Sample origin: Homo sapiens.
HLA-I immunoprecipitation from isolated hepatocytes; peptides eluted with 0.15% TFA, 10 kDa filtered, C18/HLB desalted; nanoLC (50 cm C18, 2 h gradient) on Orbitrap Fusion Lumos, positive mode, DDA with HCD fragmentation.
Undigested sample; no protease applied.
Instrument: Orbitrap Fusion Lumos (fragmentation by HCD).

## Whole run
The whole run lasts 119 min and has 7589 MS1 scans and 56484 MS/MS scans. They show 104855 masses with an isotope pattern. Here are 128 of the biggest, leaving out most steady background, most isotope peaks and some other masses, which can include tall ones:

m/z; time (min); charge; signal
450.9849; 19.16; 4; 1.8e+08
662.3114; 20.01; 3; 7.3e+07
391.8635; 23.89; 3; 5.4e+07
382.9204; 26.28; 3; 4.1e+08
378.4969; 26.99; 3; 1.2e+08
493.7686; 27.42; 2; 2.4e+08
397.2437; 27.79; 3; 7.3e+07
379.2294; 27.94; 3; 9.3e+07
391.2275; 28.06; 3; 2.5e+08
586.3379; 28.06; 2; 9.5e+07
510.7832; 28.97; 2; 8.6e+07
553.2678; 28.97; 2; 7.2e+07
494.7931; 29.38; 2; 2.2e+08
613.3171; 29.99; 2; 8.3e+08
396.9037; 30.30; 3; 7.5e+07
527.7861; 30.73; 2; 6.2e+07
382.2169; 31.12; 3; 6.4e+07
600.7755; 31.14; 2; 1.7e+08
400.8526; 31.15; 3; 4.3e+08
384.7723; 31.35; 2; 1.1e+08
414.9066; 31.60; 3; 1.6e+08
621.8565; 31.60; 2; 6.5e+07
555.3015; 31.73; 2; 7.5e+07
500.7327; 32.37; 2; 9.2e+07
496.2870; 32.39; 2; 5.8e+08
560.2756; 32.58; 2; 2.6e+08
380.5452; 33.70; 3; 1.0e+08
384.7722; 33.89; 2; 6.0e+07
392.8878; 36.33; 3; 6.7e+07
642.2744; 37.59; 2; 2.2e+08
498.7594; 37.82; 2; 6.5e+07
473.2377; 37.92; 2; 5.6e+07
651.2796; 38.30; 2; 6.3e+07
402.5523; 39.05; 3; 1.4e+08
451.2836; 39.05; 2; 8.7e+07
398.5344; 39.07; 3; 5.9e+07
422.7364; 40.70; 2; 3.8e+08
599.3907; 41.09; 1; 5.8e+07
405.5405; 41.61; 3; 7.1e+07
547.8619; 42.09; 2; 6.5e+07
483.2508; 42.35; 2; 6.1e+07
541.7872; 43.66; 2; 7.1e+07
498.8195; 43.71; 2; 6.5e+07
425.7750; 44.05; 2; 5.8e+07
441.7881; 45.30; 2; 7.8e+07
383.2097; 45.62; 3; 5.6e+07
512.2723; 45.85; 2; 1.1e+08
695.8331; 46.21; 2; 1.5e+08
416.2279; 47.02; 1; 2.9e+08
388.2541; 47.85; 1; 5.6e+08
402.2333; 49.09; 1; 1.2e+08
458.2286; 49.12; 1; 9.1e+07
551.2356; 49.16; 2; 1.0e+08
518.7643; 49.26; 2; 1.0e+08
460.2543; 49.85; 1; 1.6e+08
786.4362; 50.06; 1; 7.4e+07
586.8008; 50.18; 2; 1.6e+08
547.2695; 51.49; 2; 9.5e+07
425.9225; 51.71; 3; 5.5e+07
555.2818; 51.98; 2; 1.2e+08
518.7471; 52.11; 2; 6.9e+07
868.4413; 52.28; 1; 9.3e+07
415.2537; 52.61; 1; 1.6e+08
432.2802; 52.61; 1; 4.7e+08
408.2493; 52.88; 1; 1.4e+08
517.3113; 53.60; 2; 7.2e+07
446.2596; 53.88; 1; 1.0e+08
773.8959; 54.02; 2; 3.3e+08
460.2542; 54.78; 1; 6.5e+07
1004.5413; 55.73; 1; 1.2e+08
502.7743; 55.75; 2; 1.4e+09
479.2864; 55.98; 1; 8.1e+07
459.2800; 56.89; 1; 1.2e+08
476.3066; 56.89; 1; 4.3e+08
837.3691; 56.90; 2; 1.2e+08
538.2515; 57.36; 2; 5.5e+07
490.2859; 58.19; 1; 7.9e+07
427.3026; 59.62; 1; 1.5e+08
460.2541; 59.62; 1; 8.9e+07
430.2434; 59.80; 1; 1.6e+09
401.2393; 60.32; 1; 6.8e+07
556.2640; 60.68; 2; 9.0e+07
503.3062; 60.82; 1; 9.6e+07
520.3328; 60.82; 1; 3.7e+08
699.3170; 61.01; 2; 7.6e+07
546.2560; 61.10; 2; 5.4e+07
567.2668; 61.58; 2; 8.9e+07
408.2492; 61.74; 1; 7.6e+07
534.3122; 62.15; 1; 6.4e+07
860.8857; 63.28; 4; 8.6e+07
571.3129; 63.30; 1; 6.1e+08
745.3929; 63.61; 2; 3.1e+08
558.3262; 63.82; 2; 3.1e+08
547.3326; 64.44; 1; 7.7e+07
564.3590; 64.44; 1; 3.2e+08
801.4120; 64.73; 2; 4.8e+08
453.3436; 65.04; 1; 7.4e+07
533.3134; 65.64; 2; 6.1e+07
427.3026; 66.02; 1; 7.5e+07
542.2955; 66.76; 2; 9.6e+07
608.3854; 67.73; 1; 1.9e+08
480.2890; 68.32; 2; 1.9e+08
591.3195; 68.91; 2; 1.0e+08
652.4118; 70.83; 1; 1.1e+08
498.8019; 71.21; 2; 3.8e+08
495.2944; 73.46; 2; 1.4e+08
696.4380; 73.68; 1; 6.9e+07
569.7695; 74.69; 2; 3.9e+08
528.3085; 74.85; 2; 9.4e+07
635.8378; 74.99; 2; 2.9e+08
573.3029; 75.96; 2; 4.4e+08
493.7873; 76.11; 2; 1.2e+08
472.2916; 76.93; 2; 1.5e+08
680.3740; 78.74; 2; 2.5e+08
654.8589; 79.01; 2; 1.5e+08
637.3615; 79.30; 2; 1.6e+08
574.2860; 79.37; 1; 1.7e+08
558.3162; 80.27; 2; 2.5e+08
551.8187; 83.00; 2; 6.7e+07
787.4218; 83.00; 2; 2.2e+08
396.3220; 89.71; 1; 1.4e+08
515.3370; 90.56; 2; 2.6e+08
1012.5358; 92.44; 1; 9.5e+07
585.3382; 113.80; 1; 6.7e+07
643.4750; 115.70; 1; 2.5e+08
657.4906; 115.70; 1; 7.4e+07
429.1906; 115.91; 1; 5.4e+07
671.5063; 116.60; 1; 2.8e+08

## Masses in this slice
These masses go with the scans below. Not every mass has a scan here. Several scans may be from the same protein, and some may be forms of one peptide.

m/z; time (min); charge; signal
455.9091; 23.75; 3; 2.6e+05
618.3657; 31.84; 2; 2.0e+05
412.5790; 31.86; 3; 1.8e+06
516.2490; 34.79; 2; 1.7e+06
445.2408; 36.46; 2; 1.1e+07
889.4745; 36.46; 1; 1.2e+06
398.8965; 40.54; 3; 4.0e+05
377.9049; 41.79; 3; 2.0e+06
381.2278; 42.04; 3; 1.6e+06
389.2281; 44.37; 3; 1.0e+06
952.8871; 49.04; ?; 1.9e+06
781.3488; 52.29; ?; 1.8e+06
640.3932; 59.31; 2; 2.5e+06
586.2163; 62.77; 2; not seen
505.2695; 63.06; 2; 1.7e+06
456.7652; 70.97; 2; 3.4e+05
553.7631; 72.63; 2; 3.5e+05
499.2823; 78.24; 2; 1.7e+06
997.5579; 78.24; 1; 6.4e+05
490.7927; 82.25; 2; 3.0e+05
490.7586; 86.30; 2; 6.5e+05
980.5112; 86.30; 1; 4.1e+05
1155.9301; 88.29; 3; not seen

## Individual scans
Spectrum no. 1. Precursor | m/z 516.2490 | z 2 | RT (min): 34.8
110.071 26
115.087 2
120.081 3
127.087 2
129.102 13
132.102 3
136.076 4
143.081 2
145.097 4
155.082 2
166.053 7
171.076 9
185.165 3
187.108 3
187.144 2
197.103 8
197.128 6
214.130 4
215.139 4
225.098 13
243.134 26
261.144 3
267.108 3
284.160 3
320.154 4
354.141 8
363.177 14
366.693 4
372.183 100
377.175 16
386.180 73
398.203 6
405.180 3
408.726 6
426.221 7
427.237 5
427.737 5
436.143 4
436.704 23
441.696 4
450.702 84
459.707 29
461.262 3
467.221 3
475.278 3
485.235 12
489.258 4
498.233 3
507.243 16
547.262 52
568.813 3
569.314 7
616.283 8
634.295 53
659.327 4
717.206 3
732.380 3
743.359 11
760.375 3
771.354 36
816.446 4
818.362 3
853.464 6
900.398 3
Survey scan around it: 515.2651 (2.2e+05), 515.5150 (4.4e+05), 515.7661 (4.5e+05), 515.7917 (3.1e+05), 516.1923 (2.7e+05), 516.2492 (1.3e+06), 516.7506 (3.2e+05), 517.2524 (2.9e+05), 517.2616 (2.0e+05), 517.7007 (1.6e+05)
Putative peptide: GRFADSHEL, probability 0.99
Source protein: Peroxisomal membrane protein PEX16 (PEX16, Q9Y5Y5)
Labelled peaks: {"450.702": "b8²⁺", "386.180": "b7²⁺", "634.295": "b6", "547.262": "b5", "771.354": "b7", "110.071": "imm H", "243.134": "y2-H2O", "507.243": "prec-H2O²⁺", "377.175": "b7-H2O²⁺", "225.098": "internal SH", "485.235": "y4", "743.359": "a7", "354.141": "internal SHE", "197.103": "b2-NH3", "616.283": "b6-H2O", "398.203": "y3", "214.130": "b2", "441.696": "b8-H2O²⁺", "132.102": "y1", "261.144": "y2", "900.398": "b8", "120.081": "imm F", "267.108": "internal HE", "467.221": "y4-H2O", "818.362": "y7"}

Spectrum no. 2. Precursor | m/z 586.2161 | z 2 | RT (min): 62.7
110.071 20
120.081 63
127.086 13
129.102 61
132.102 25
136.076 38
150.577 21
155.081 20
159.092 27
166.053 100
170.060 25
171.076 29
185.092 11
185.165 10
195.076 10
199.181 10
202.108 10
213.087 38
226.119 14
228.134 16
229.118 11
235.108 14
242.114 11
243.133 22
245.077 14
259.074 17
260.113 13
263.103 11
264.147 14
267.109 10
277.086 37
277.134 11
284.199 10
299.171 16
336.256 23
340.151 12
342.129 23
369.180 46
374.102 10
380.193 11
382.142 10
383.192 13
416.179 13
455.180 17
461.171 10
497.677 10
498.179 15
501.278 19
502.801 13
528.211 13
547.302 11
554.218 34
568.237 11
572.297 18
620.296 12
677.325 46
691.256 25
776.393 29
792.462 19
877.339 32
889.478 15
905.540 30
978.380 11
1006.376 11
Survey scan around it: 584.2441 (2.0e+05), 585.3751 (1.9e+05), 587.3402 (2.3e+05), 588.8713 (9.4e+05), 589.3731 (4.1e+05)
Putative peptide: WPDESFDEM(+15.99), probability 0.90
Source protein: MOB-like protein phocein (MOB4, Q9Y3A3)
Labelled peaks: {"166.053": "y1", "120.081": "imm F", "277.086": "y2-H2O", "554.218": "prec-CH4SO²⁺", "877.339": "b7", "159.092": "imm W", "691.256": "internal PDESFD", "342.129": "internal PDE", "528.211": "b4", "1006.376": "b8", "978.380": "a8"}

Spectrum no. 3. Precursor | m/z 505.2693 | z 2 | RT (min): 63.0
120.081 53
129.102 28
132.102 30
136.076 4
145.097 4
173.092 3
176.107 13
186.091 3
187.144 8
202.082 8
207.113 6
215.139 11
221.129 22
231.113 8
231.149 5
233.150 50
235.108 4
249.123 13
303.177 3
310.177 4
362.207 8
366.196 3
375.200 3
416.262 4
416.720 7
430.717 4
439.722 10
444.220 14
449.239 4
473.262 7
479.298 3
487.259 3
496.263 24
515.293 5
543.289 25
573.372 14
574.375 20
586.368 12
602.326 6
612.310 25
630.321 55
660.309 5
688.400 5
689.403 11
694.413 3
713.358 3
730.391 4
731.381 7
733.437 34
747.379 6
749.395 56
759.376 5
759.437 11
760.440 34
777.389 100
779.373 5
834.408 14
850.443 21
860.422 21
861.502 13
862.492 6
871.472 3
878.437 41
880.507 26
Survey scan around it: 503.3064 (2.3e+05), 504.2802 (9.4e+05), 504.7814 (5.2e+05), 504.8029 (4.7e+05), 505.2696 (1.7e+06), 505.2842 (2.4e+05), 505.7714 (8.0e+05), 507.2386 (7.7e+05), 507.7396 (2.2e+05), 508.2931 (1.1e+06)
Putative peptide: GRTEVSFTL, probability 0.99
Source protein: General transcription factor IIF subunit 2 (GTF2F2, P13984)
Labelled peaks: {"777.389": "b7", "749.395": "a7", "630.321": "b6", "120.081": "imm F", "233.150": "y2", "878.437": "b8", "132.102": "y1", "543.289": "b5", "612.310": "b6-H2O", "496.263": "prec-H2O²⁺", "221.129": "internal FT-CO", "860.422": "b8-H2O", "850.443": "a8", "444.220": "b4", "249.123": "internal FT", "215.139": "y2-H2O", "439.722": "b8²⁺", "362.207": "y3-H2O", "231.113": "internal FT-H2O", "602.326": "a6", "207.113": "internal SF-CO", "515.293": "a5", "759.376": "b7-H2O", "235.108": "internal SF", "430.717": "b8-H2O²⁺", "449.239": "y4-H2O"}

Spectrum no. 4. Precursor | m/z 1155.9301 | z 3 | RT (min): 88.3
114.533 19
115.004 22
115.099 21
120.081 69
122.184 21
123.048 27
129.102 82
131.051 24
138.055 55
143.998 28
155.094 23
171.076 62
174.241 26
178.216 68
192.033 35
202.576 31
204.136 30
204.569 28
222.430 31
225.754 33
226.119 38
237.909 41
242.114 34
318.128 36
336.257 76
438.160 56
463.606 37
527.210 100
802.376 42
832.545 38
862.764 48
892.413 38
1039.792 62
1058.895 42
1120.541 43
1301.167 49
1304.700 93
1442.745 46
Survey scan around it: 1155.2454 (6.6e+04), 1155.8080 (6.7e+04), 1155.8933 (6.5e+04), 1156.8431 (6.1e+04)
Putative peptide: none found

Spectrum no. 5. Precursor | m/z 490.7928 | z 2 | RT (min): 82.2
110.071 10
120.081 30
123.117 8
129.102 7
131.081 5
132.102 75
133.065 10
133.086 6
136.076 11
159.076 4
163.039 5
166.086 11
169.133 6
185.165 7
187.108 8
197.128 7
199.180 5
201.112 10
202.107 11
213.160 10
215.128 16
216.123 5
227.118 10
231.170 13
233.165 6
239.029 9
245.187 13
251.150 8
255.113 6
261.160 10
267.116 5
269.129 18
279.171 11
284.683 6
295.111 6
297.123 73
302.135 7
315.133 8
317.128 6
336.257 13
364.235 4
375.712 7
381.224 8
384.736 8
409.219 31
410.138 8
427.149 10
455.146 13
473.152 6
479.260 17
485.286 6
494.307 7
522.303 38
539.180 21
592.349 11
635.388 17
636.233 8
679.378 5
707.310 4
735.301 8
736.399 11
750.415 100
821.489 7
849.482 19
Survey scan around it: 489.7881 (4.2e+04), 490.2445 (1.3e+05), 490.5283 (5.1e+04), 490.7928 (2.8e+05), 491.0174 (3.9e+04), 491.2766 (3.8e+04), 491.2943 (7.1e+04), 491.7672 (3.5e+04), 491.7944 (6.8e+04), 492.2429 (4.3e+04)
Putative peptide: SAIHILDVL, probability 0.95
Source protein: Cap-specific mRNA (nucleoside-2'-O-)-methyltransferase 1 (CMTR1, Q8N1G2)
Labelled peaks: {"750.415": "b7", "132.102": "y1", "522.303": "b5", "409.219": "b4", "849.482": "b8", "635.388": "b6", "479.260": "internal HILD", "231.170": "y2", "110.071": "imm H", "213.160": "y2-H2O", "381.224": "a4", "375.712": "b7²⁺", "494.307": "a5", "821.489": "a8", "131.081": "a2", "159.076": "b2", "364.235": "internal IHI"}

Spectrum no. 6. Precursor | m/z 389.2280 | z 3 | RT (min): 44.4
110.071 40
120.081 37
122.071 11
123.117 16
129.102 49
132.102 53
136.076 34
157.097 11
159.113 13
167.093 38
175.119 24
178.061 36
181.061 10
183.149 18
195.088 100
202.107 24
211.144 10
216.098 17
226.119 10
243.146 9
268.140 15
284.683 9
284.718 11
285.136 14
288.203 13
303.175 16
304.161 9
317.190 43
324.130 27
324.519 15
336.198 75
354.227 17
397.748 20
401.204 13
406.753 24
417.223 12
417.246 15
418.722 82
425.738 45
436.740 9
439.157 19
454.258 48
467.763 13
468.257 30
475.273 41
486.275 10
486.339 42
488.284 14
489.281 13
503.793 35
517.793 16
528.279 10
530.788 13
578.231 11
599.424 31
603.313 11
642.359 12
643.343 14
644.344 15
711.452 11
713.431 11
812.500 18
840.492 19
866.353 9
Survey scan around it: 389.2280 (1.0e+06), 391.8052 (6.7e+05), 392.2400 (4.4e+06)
Putative peptide: GHEDKIRVVL, probability 0.99
Source protein: EH domain-containing protein 2 (EHD2, Q9NZN4)
Labelled peaks: {"195.088": "b2", "418.722": "b7²⁺", "132.102": "y1", "486.339": "y4", "110.071": "imm H", "167.093": "a2", "599.424": "y5", "468.257": "b8²⁺", "324.130": "b3", "439.157": "b4", "517.793": "b9²⁺"}

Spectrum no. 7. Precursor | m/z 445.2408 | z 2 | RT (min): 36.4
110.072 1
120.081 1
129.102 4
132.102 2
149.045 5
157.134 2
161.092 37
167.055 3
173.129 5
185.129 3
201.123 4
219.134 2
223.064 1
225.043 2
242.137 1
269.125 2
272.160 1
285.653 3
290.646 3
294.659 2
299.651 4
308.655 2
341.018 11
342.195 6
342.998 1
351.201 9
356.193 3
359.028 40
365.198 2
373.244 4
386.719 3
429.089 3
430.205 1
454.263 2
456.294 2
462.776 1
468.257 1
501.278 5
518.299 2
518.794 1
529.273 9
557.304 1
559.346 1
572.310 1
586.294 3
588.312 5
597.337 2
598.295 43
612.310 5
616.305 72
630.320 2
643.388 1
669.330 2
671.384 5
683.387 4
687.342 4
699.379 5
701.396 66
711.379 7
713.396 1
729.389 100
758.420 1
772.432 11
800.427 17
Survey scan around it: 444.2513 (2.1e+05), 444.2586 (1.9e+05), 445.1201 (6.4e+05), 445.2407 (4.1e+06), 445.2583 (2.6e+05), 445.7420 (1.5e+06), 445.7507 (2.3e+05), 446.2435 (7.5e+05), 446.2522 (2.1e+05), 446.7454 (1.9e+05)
Putative peptide: ERSGVSLAA, probability 0.98
Source protein: Histone H1.4 (H1-4, P10412) (or a close relative)
Labelled peaks: {"729.389": "b7", "616.305": "b6", "701.396": "a7", "598.295": "b6-H2O", "161.092": "y2", "800.427": "b8", "772.432": "a8", "529.273": "b5", "711.379": "b7-H2O", "501.278": "a5", "588.312": "a6", "173.129": "internal SL-CO", "201.123": "internal SL", "299.651": "b6-H2O²⁺", "185.129": "internal LA", "356.193": "b7-H2O²⁺", "365.198": "b7²⁺", "308.655": "b6²⁺", "157.134": "internal LA-CO", "269.125": "b2-NH3", "430.205": "b4", "272.160": "internal SLA"}

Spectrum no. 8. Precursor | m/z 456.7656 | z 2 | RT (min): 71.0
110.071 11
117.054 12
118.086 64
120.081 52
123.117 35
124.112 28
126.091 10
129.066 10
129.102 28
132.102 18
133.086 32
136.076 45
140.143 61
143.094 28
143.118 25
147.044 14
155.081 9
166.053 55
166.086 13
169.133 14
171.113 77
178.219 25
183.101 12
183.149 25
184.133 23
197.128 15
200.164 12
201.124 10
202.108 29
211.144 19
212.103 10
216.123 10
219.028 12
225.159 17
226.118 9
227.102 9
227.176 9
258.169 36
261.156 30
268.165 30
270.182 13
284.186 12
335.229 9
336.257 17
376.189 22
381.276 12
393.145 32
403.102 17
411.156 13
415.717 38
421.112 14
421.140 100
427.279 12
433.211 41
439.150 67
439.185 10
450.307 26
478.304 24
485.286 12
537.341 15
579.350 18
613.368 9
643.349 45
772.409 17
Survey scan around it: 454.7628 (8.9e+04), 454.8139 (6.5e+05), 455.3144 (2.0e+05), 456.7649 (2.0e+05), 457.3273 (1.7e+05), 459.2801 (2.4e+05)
Putative peptide: VAVPLGPIM(+15.99), probability 0.99
Source protein: Serine/threonine-protein phosphatase 6 regulatory subunit 2 (PPP6R2, O75170)
Labelled peaks: {"171.113": "b2", "166.053": "y1", "643.349": "y6", "433.211": "y4", "143.118": "a2", "376.189": "y3", "579.350": "y6-CH4SO", "537.341": "b6", "270.182": "b3"}

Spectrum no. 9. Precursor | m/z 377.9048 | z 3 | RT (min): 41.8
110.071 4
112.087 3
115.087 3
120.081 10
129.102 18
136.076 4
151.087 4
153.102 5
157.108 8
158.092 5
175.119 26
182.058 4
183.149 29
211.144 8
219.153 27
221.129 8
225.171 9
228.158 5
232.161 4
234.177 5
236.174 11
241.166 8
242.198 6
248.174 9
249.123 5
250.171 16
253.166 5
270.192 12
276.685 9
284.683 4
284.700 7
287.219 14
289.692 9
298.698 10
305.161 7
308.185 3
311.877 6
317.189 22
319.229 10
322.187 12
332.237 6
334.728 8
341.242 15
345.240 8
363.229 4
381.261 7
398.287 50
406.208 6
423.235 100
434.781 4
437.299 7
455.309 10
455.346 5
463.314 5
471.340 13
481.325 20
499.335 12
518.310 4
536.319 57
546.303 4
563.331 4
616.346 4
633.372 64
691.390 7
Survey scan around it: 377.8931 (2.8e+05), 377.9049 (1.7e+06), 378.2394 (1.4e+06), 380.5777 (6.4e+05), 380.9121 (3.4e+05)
Putative peptide: RLKTPITFR, probability 0.99
Source protein: Coagulation factor X (F10, P00742)
Labelled peaks: {"423.235": "y3", "633.372": "y5", "536.319": "y4", "398.287": "b3", "183.149": "internal PI-CO", "175.119": "y1", "317.189": "y5²⁺", "481.325": "b4-H2O", "250.171": "b4²⁺", "471.340": "a4", "499.335": "b4", "270.192": "b2", "322.187": "y2", "120.081": "imm F", "298.698": "b5²⁺", "289.692": "b5-H2O²⁺", "221.129": "internal TF-CO", "211.144": "internal PI", "157.108": "y1-H2O", "241.166": "b4-H2O²⁺", "305.161": "y2-NH3", "381.261": "b3-NH3", "242.198": "a2", "406.208": "y3-NH3", "158.092": "y1-NH3", "253.166": "b2-NH3", "249.123": "internal TF", "616.346": "y5-NH3", "518.310": "y4-H2O", "308.185": "y5-H2O²⁺", "112.087": "imm R-NH3"}

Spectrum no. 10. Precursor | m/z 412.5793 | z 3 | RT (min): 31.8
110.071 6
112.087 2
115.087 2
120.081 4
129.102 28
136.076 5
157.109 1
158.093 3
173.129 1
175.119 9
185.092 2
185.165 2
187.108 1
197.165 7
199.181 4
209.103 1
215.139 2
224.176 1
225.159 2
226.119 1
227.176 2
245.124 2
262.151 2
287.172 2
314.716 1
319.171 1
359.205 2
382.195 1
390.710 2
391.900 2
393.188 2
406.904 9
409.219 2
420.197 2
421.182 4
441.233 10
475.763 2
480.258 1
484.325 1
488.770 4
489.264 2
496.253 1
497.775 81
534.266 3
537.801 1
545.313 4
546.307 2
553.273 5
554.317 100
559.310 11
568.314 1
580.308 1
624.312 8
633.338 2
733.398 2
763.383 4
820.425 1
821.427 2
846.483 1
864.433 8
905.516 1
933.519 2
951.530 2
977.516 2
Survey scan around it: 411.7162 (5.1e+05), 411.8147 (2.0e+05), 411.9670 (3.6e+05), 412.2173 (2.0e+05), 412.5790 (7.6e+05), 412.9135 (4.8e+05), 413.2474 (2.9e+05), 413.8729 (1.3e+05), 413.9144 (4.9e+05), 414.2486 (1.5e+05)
Putative peptide: KLLTRAGSFSR, probability 0.99
Source protein: Cytochrome b-c1 complex subunit 2, mitochondrial (UQCRC2, P22695)
Labelled peaks: {"554.317": "y10²⁺", "497.775": "y9²⁺", "441.233": "y8²⁺", "406.904": "prec-NH3³⁺", "175.119": "y1", "864.433": "y8-NH3", "624.312": "y6", "553.273": "y5", "545.313": "y10-H2O²⁺", "488.770": "y9-H2O²⁺", "763.383": "y7-NH3", "120.081": "imm F", "199.181": "internal LL-CO", "158.093": "y1-NH3", "489.264": "y9-NH3²⁺", "112.087": "imm R-NH3", "215.139": "internal LT", "245.124": "y2-NH3", "977.516": "y9-NH3", "227.176": "internal LL", "225.159": "b2-NH3", "262.151": "y2", "390.710": "y7²⁺", "409.219": "y3", "157.109": "y1-H2O", "382.195": "y7-NH3²⁺", "496.253": "y4", "484.325": "internal LLTR", "224.176": "b2-H2O"}

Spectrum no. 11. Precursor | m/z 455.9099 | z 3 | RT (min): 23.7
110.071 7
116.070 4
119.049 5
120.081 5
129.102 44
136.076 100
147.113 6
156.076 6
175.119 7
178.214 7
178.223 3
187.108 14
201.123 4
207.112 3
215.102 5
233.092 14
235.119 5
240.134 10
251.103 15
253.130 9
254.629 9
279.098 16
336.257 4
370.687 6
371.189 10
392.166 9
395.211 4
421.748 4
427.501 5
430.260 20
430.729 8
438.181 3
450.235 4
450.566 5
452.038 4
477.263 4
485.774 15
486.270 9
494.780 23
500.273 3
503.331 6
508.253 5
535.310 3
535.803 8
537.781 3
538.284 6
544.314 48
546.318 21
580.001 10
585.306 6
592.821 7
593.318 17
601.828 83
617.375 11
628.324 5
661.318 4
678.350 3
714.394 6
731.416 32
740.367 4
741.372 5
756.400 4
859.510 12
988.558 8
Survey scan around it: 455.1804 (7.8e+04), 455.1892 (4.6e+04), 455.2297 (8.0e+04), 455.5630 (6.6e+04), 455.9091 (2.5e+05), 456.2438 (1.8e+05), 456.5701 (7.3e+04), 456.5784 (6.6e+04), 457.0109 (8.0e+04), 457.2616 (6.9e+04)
Putative peptide: YDVEKNNSRIK, probability 0.99
Source protein: Histone H1.4 (H1-4, P10412) (or a close relative)
Labelled peaks: {"136.076": "imm Y", "601.828": "y10²⁺", "544.314": "y9²⁺", "129.102": "y1-H2O", "731.416": "y6", "494.780": "y8²⁺", "430.260": "y7²⁺", "593.318": "y10-NH3²⁺", "279.098": "b2", "251.103": "a2", "485.774": "y8-H2O²⁺", "187.108": "internal DV-CO", "859.510": "y7", "617.375": "y5", "486.270": "y8-NH3²⁺", "988.558": "y8", "535.803": "y9-NH3²⁺", "592.821": "y10-H2O²⁺", "714.394": "y6-NH3", "503.331": "y4", "147.113": "y1", "215.102": "internal DV", "450.566": "prec-NH3³⁺ M+1", "421.748": "y7-NH3²⁺", "450.235": "prec-NH3³⁺", "535.310": "y9-H2O²⁺"}

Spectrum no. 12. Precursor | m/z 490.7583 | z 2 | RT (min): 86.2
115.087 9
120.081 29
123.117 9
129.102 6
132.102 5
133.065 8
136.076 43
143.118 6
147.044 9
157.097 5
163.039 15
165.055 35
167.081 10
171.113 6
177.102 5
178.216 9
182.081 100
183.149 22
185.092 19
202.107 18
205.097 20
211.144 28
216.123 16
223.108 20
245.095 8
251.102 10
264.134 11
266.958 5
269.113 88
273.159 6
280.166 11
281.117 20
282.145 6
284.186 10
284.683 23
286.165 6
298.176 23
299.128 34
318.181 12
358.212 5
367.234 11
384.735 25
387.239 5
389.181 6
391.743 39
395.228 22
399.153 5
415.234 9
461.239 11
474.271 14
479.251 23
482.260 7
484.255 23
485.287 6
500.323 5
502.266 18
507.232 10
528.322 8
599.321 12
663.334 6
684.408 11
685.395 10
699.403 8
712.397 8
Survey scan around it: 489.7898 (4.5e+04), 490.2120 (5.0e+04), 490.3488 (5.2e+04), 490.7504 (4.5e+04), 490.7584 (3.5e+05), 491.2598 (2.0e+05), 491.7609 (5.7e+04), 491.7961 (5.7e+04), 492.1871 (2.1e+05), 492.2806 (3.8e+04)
Putative peptide: FGLPSPLSY, probability 0.99
Source protein: UDP-glucuronosyltransferase 3A1 (UGT3A1, Q6NUS8)
Labelled peaks: {"182.081": "y1", "269.113": "y2", "136.076": "imm Y", "120.081": "imm F", "211.144": "internal LP", "484.255": "b5-H2O", "298.176": "internal LPS", "479.251": "y4", "183.149": "internal LP-CO", "395.228": "internal LPSP", "205.097": "b2", "185.092": "internal PS", "502.266": "b5", "474.271": "a5", "599.321": "b6", "318.181": "b3", "264.134": "internal PSP-H2O", "684.408": "a7", "280.166": "internal LPS-H2O", "461.239": "y4-H2O", "167.081": "internal PS-H2O", "251.102": "y2-H2O", "415.234": "b4", "712.397": "b7", "482.260": "internal PSPLS", "282.145": "internal PSP", "143.118": "internal GL-CO", "171.113": "internal GL", "663.334": "y6", "387.239": "a4", "157.097": "internal PS-CO", "177.102": "a2"}

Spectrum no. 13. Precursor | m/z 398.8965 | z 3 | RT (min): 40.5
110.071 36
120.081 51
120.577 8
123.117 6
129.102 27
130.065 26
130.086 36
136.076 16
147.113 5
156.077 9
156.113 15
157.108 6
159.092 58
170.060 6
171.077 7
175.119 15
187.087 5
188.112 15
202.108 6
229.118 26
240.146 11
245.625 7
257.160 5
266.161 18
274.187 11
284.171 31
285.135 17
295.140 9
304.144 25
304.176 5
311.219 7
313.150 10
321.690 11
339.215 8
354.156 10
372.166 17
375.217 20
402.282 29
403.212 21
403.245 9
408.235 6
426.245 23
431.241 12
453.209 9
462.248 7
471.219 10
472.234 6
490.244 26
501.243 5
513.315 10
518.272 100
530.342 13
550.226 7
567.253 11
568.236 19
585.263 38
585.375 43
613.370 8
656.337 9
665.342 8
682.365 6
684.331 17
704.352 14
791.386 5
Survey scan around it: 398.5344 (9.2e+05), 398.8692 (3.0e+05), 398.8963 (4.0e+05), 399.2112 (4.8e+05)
Putative peptide: RFVDFQKVR, probability 0.99
Source protein: DNA replication licensing factor MCM6 (MCM6, Q14566)
Labelled peaks: {"518.272": "b4", "120.081": "imm F", "402.282": "y3", "175.119": "y1", "530.342": "y4", "274.187": "y2", "513.315": "y4-NH3", "403.245": "b3", "665.342": "b5", "157.108": "y1-H2O", "304.176": "b2", "501.243": "b4-NH3", "257.160": "y2-NH3"}
Likely interfering peptide: RM(+15.99)VSWSFHK, 3+, precursor 398.53. Ions: y1 147.113, y2 284.171, b2 304.144, b3 403.212, y3 431.241, b4 490.244, y5 704.352, y6 791.386

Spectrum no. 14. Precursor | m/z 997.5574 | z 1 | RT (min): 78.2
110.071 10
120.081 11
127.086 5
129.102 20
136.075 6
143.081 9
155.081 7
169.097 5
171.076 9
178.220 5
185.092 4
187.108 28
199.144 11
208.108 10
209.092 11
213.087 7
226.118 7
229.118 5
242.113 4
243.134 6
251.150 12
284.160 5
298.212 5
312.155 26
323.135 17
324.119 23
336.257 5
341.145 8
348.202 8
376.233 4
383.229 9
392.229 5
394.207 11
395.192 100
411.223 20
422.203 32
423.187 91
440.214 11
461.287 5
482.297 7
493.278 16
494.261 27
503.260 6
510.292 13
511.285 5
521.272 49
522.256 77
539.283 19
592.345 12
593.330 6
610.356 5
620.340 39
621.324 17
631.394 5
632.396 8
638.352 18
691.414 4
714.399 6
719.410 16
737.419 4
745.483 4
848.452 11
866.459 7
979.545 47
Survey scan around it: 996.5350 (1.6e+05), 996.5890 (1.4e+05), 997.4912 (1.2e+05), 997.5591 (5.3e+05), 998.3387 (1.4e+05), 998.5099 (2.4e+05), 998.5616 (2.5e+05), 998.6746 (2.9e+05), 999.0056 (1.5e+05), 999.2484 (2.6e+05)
Putative peptide: QPDVVVVEL, probability 0.99
Source protein: TraB domain-containing protein (TRABD, Q9H4I3)
Labelled peaks: {"423.187": "b4-NH3", "522.256": "b5-NH3", "521.272": "b5-H2O", "979.545": "prec-H2O", "620.340": "b6-H2O", "422.203": "b4-H2O", "312.155": "internal PDV", "411.223": "internal PDVV", "539.283": "b5", "638.352": "b6", "621.324": "b6-NH3", "719.410": "b7-H2O", "510.292": "internal PDVVV", "848.452": "b8-H2O", "440.214": "b4", "199.144": "internal VV", "341.145": "b3", "213.087": "internal PD", "866.459": "b8", "226.118": "b2", "243.134": "y2-H2O", "298.212": "internal VVV", "229.118": "internal VE", "511.285": "a5", "610.356": "a6", "737.419": "b7", "185.092": "internal PD-CO"}

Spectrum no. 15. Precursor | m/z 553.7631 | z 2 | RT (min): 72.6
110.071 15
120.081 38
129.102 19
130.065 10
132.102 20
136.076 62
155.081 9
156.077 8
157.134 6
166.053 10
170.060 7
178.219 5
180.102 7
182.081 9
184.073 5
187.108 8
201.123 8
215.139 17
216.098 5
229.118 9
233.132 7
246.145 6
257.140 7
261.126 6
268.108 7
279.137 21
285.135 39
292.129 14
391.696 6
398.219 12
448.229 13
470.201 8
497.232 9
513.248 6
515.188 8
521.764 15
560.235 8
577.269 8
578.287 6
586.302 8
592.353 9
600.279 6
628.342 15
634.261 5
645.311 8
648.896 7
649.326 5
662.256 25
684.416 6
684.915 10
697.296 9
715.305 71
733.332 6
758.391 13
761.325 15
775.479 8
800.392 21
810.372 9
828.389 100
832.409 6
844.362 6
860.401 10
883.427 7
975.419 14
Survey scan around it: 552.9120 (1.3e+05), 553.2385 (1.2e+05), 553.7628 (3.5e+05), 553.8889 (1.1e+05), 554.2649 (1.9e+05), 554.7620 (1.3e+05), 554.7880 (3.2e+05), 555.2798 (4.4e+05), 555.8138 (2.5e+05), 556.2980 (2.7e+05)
Putative peptide: FHLDSDLM(+15.99)L, probability 0.99
Source protein: TBC1 domain family member 23 (TBC1D23, Q9NUY8)
Labelled peaks: {"828.389": "b7", "715.305": "b6", "285.135": "b2", "120.081": "imm F", "800.392": "a7", "279.137": "y2", "132.102": "y1", "215.139": "y2-CH4SO", "110.071": "imm H", "521.764": "prec-CH4SO²⁺", "975.419": "b8", "758.391": "y7-CH4SO", "398.219": "b3", "229.118": "internal LD", "697.296": "b6-H2O", "810.372": "b7-H2O", "201.123": "internal LD-CO", "645.311": "y6-CH4SO", "257.140": "a2", "513.248": "b4", "600.279": "b5", "261.126": "y2-H2O"}

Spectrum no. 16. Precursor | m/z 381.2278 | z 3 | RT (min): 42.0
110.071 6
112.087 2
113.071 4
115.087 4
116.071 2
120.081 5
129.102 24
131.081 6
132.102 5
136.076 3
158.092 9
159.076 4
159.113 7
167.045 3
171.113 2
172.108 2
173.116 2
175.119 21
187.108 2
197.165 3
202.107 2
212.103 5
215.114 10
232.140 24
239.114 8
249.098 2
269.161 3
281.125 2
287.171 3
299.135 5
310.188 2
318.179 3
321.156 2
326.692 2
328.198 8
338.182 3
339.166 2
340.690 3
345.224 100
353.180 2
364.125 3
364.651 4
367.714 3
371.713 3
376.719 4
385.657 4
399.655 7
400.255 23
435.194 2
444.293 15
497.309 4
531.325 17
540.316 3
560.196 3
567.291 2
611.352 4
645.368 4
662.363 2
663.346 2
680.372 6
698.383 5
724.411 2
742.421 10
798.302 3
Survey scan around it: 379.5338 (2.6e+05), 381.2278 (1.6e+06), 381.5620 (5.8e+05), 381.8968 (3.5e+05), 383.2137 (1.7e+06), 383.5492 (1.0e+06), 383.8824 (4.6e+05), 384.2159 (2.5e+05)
Putative peptide: GTKLPNSVLGR, probability 0.99
Source protein: EH domain-containing protein 2 (EHD2, Q9NZN4)
Labelled peaks: {"345.224": "y3", "232.140": "y2", "400.255": "b4", "175.119": "y1", "531.325": "y5", "444.293": "y4", "742.421": "y7", "215.114": "y2-NH3", "158.092": "y1-NH3", "328.198": "y3-NH3", "159.113": "internal SV-CO", "131.081": "a2", "680.372": "b7-H2O", "212.103": "internal PN", "299.135": "internal PNS", "698.383": "b7", "645.368": "y6", "497.309": "b5", "611.352": "b6", "159.076": "b2", "287.171": "b3", "340.690": "b7-H2O²⁺", "269.161": "b3-H2O", "371.713": "y7²⁺", "112.087": "imm R-NH3", "187.108": "internal SV", "173.116": "y3²⁺", "281.125": "internal PNS-H2O", "171.113": "internal LG", "724.411": "y7-H2O"}

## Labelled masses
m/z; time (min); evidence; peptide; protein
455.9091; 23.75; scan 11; YDVEKNNSRIK; H1-4 (or a close relative)
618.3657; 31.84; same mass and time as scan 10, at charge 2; KLLTRAGSFSR; UQCRC2
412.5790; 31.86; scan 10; KLLTRAGSFSR; UQCRC2
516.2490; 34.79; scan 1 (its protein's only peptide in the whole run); GRFADSHEL; PEX16 (rests on one peptide)
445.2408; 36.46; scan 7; ERSGVSLAA; H1-4 (or a close relative)
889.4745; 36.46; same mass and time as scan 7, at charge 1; ERSGVSLAA; H1-4 (or a close relative)
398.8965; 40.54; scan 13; RFVDFQKVR; MCM6
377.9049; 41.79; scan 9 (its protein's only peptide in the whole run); RLKTPITFR; F10 (rests on one peptide)
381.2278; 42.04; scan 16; GTKLPNSVLGR; EHD2
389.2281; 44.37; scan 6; GHEDKIRVVL; EHD2
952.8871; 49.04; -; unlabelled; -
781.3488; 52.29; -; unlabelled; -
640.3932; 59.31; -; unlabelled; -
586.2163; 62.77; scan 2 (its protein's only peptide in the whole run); WPDESFDEM(+15.99); MOB4 (rests on one peptide)
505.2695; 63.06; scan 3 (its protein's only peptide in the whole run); GRTEVSFTL; GTF2F2 (rests on one peptide)
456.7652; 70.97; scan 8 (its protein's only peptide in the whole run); VAVPLGPIM(+15.99); PPP6R2 (rests on one peptide)
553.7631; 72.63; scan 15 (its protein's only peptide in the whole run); FHLDSDLM(+15.99)L; TBC1D23 (rests on one peptide)
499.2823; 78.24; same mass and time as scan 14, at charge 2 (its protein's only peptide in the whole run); QPDVVVVEL; TRABD (rests on one peptide)
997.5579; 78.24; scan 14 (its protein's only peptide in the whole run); QPDVVVVEL; TRABD (rests on one peptide)
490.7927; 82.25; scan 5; SAIHILDVL; CMTR1
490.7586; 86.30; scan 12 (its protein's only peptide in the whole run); FGLPSPLSY; UGT3A1 (rests on one peptide)
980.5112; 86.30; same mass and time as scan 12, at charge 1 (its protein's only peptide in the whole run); FGLPSPLSY; UGT3A1 (rests on one peptide)
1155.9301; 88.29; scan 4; unlabelled; -

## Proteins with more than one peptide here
- Scans 6 and 16: 2 peptides of EH domain-containing protein 2 (EHD2, Q9NZN4). These scans cover residues 209-218 and 478-488 of its 543 residues.
- Scans 7 and 11: 2 peptides of Histone H1.4 (H1-4, P10412). These scans cover residues 53-61 and 71-81 of its 219 residues. Each could also come from a close relative.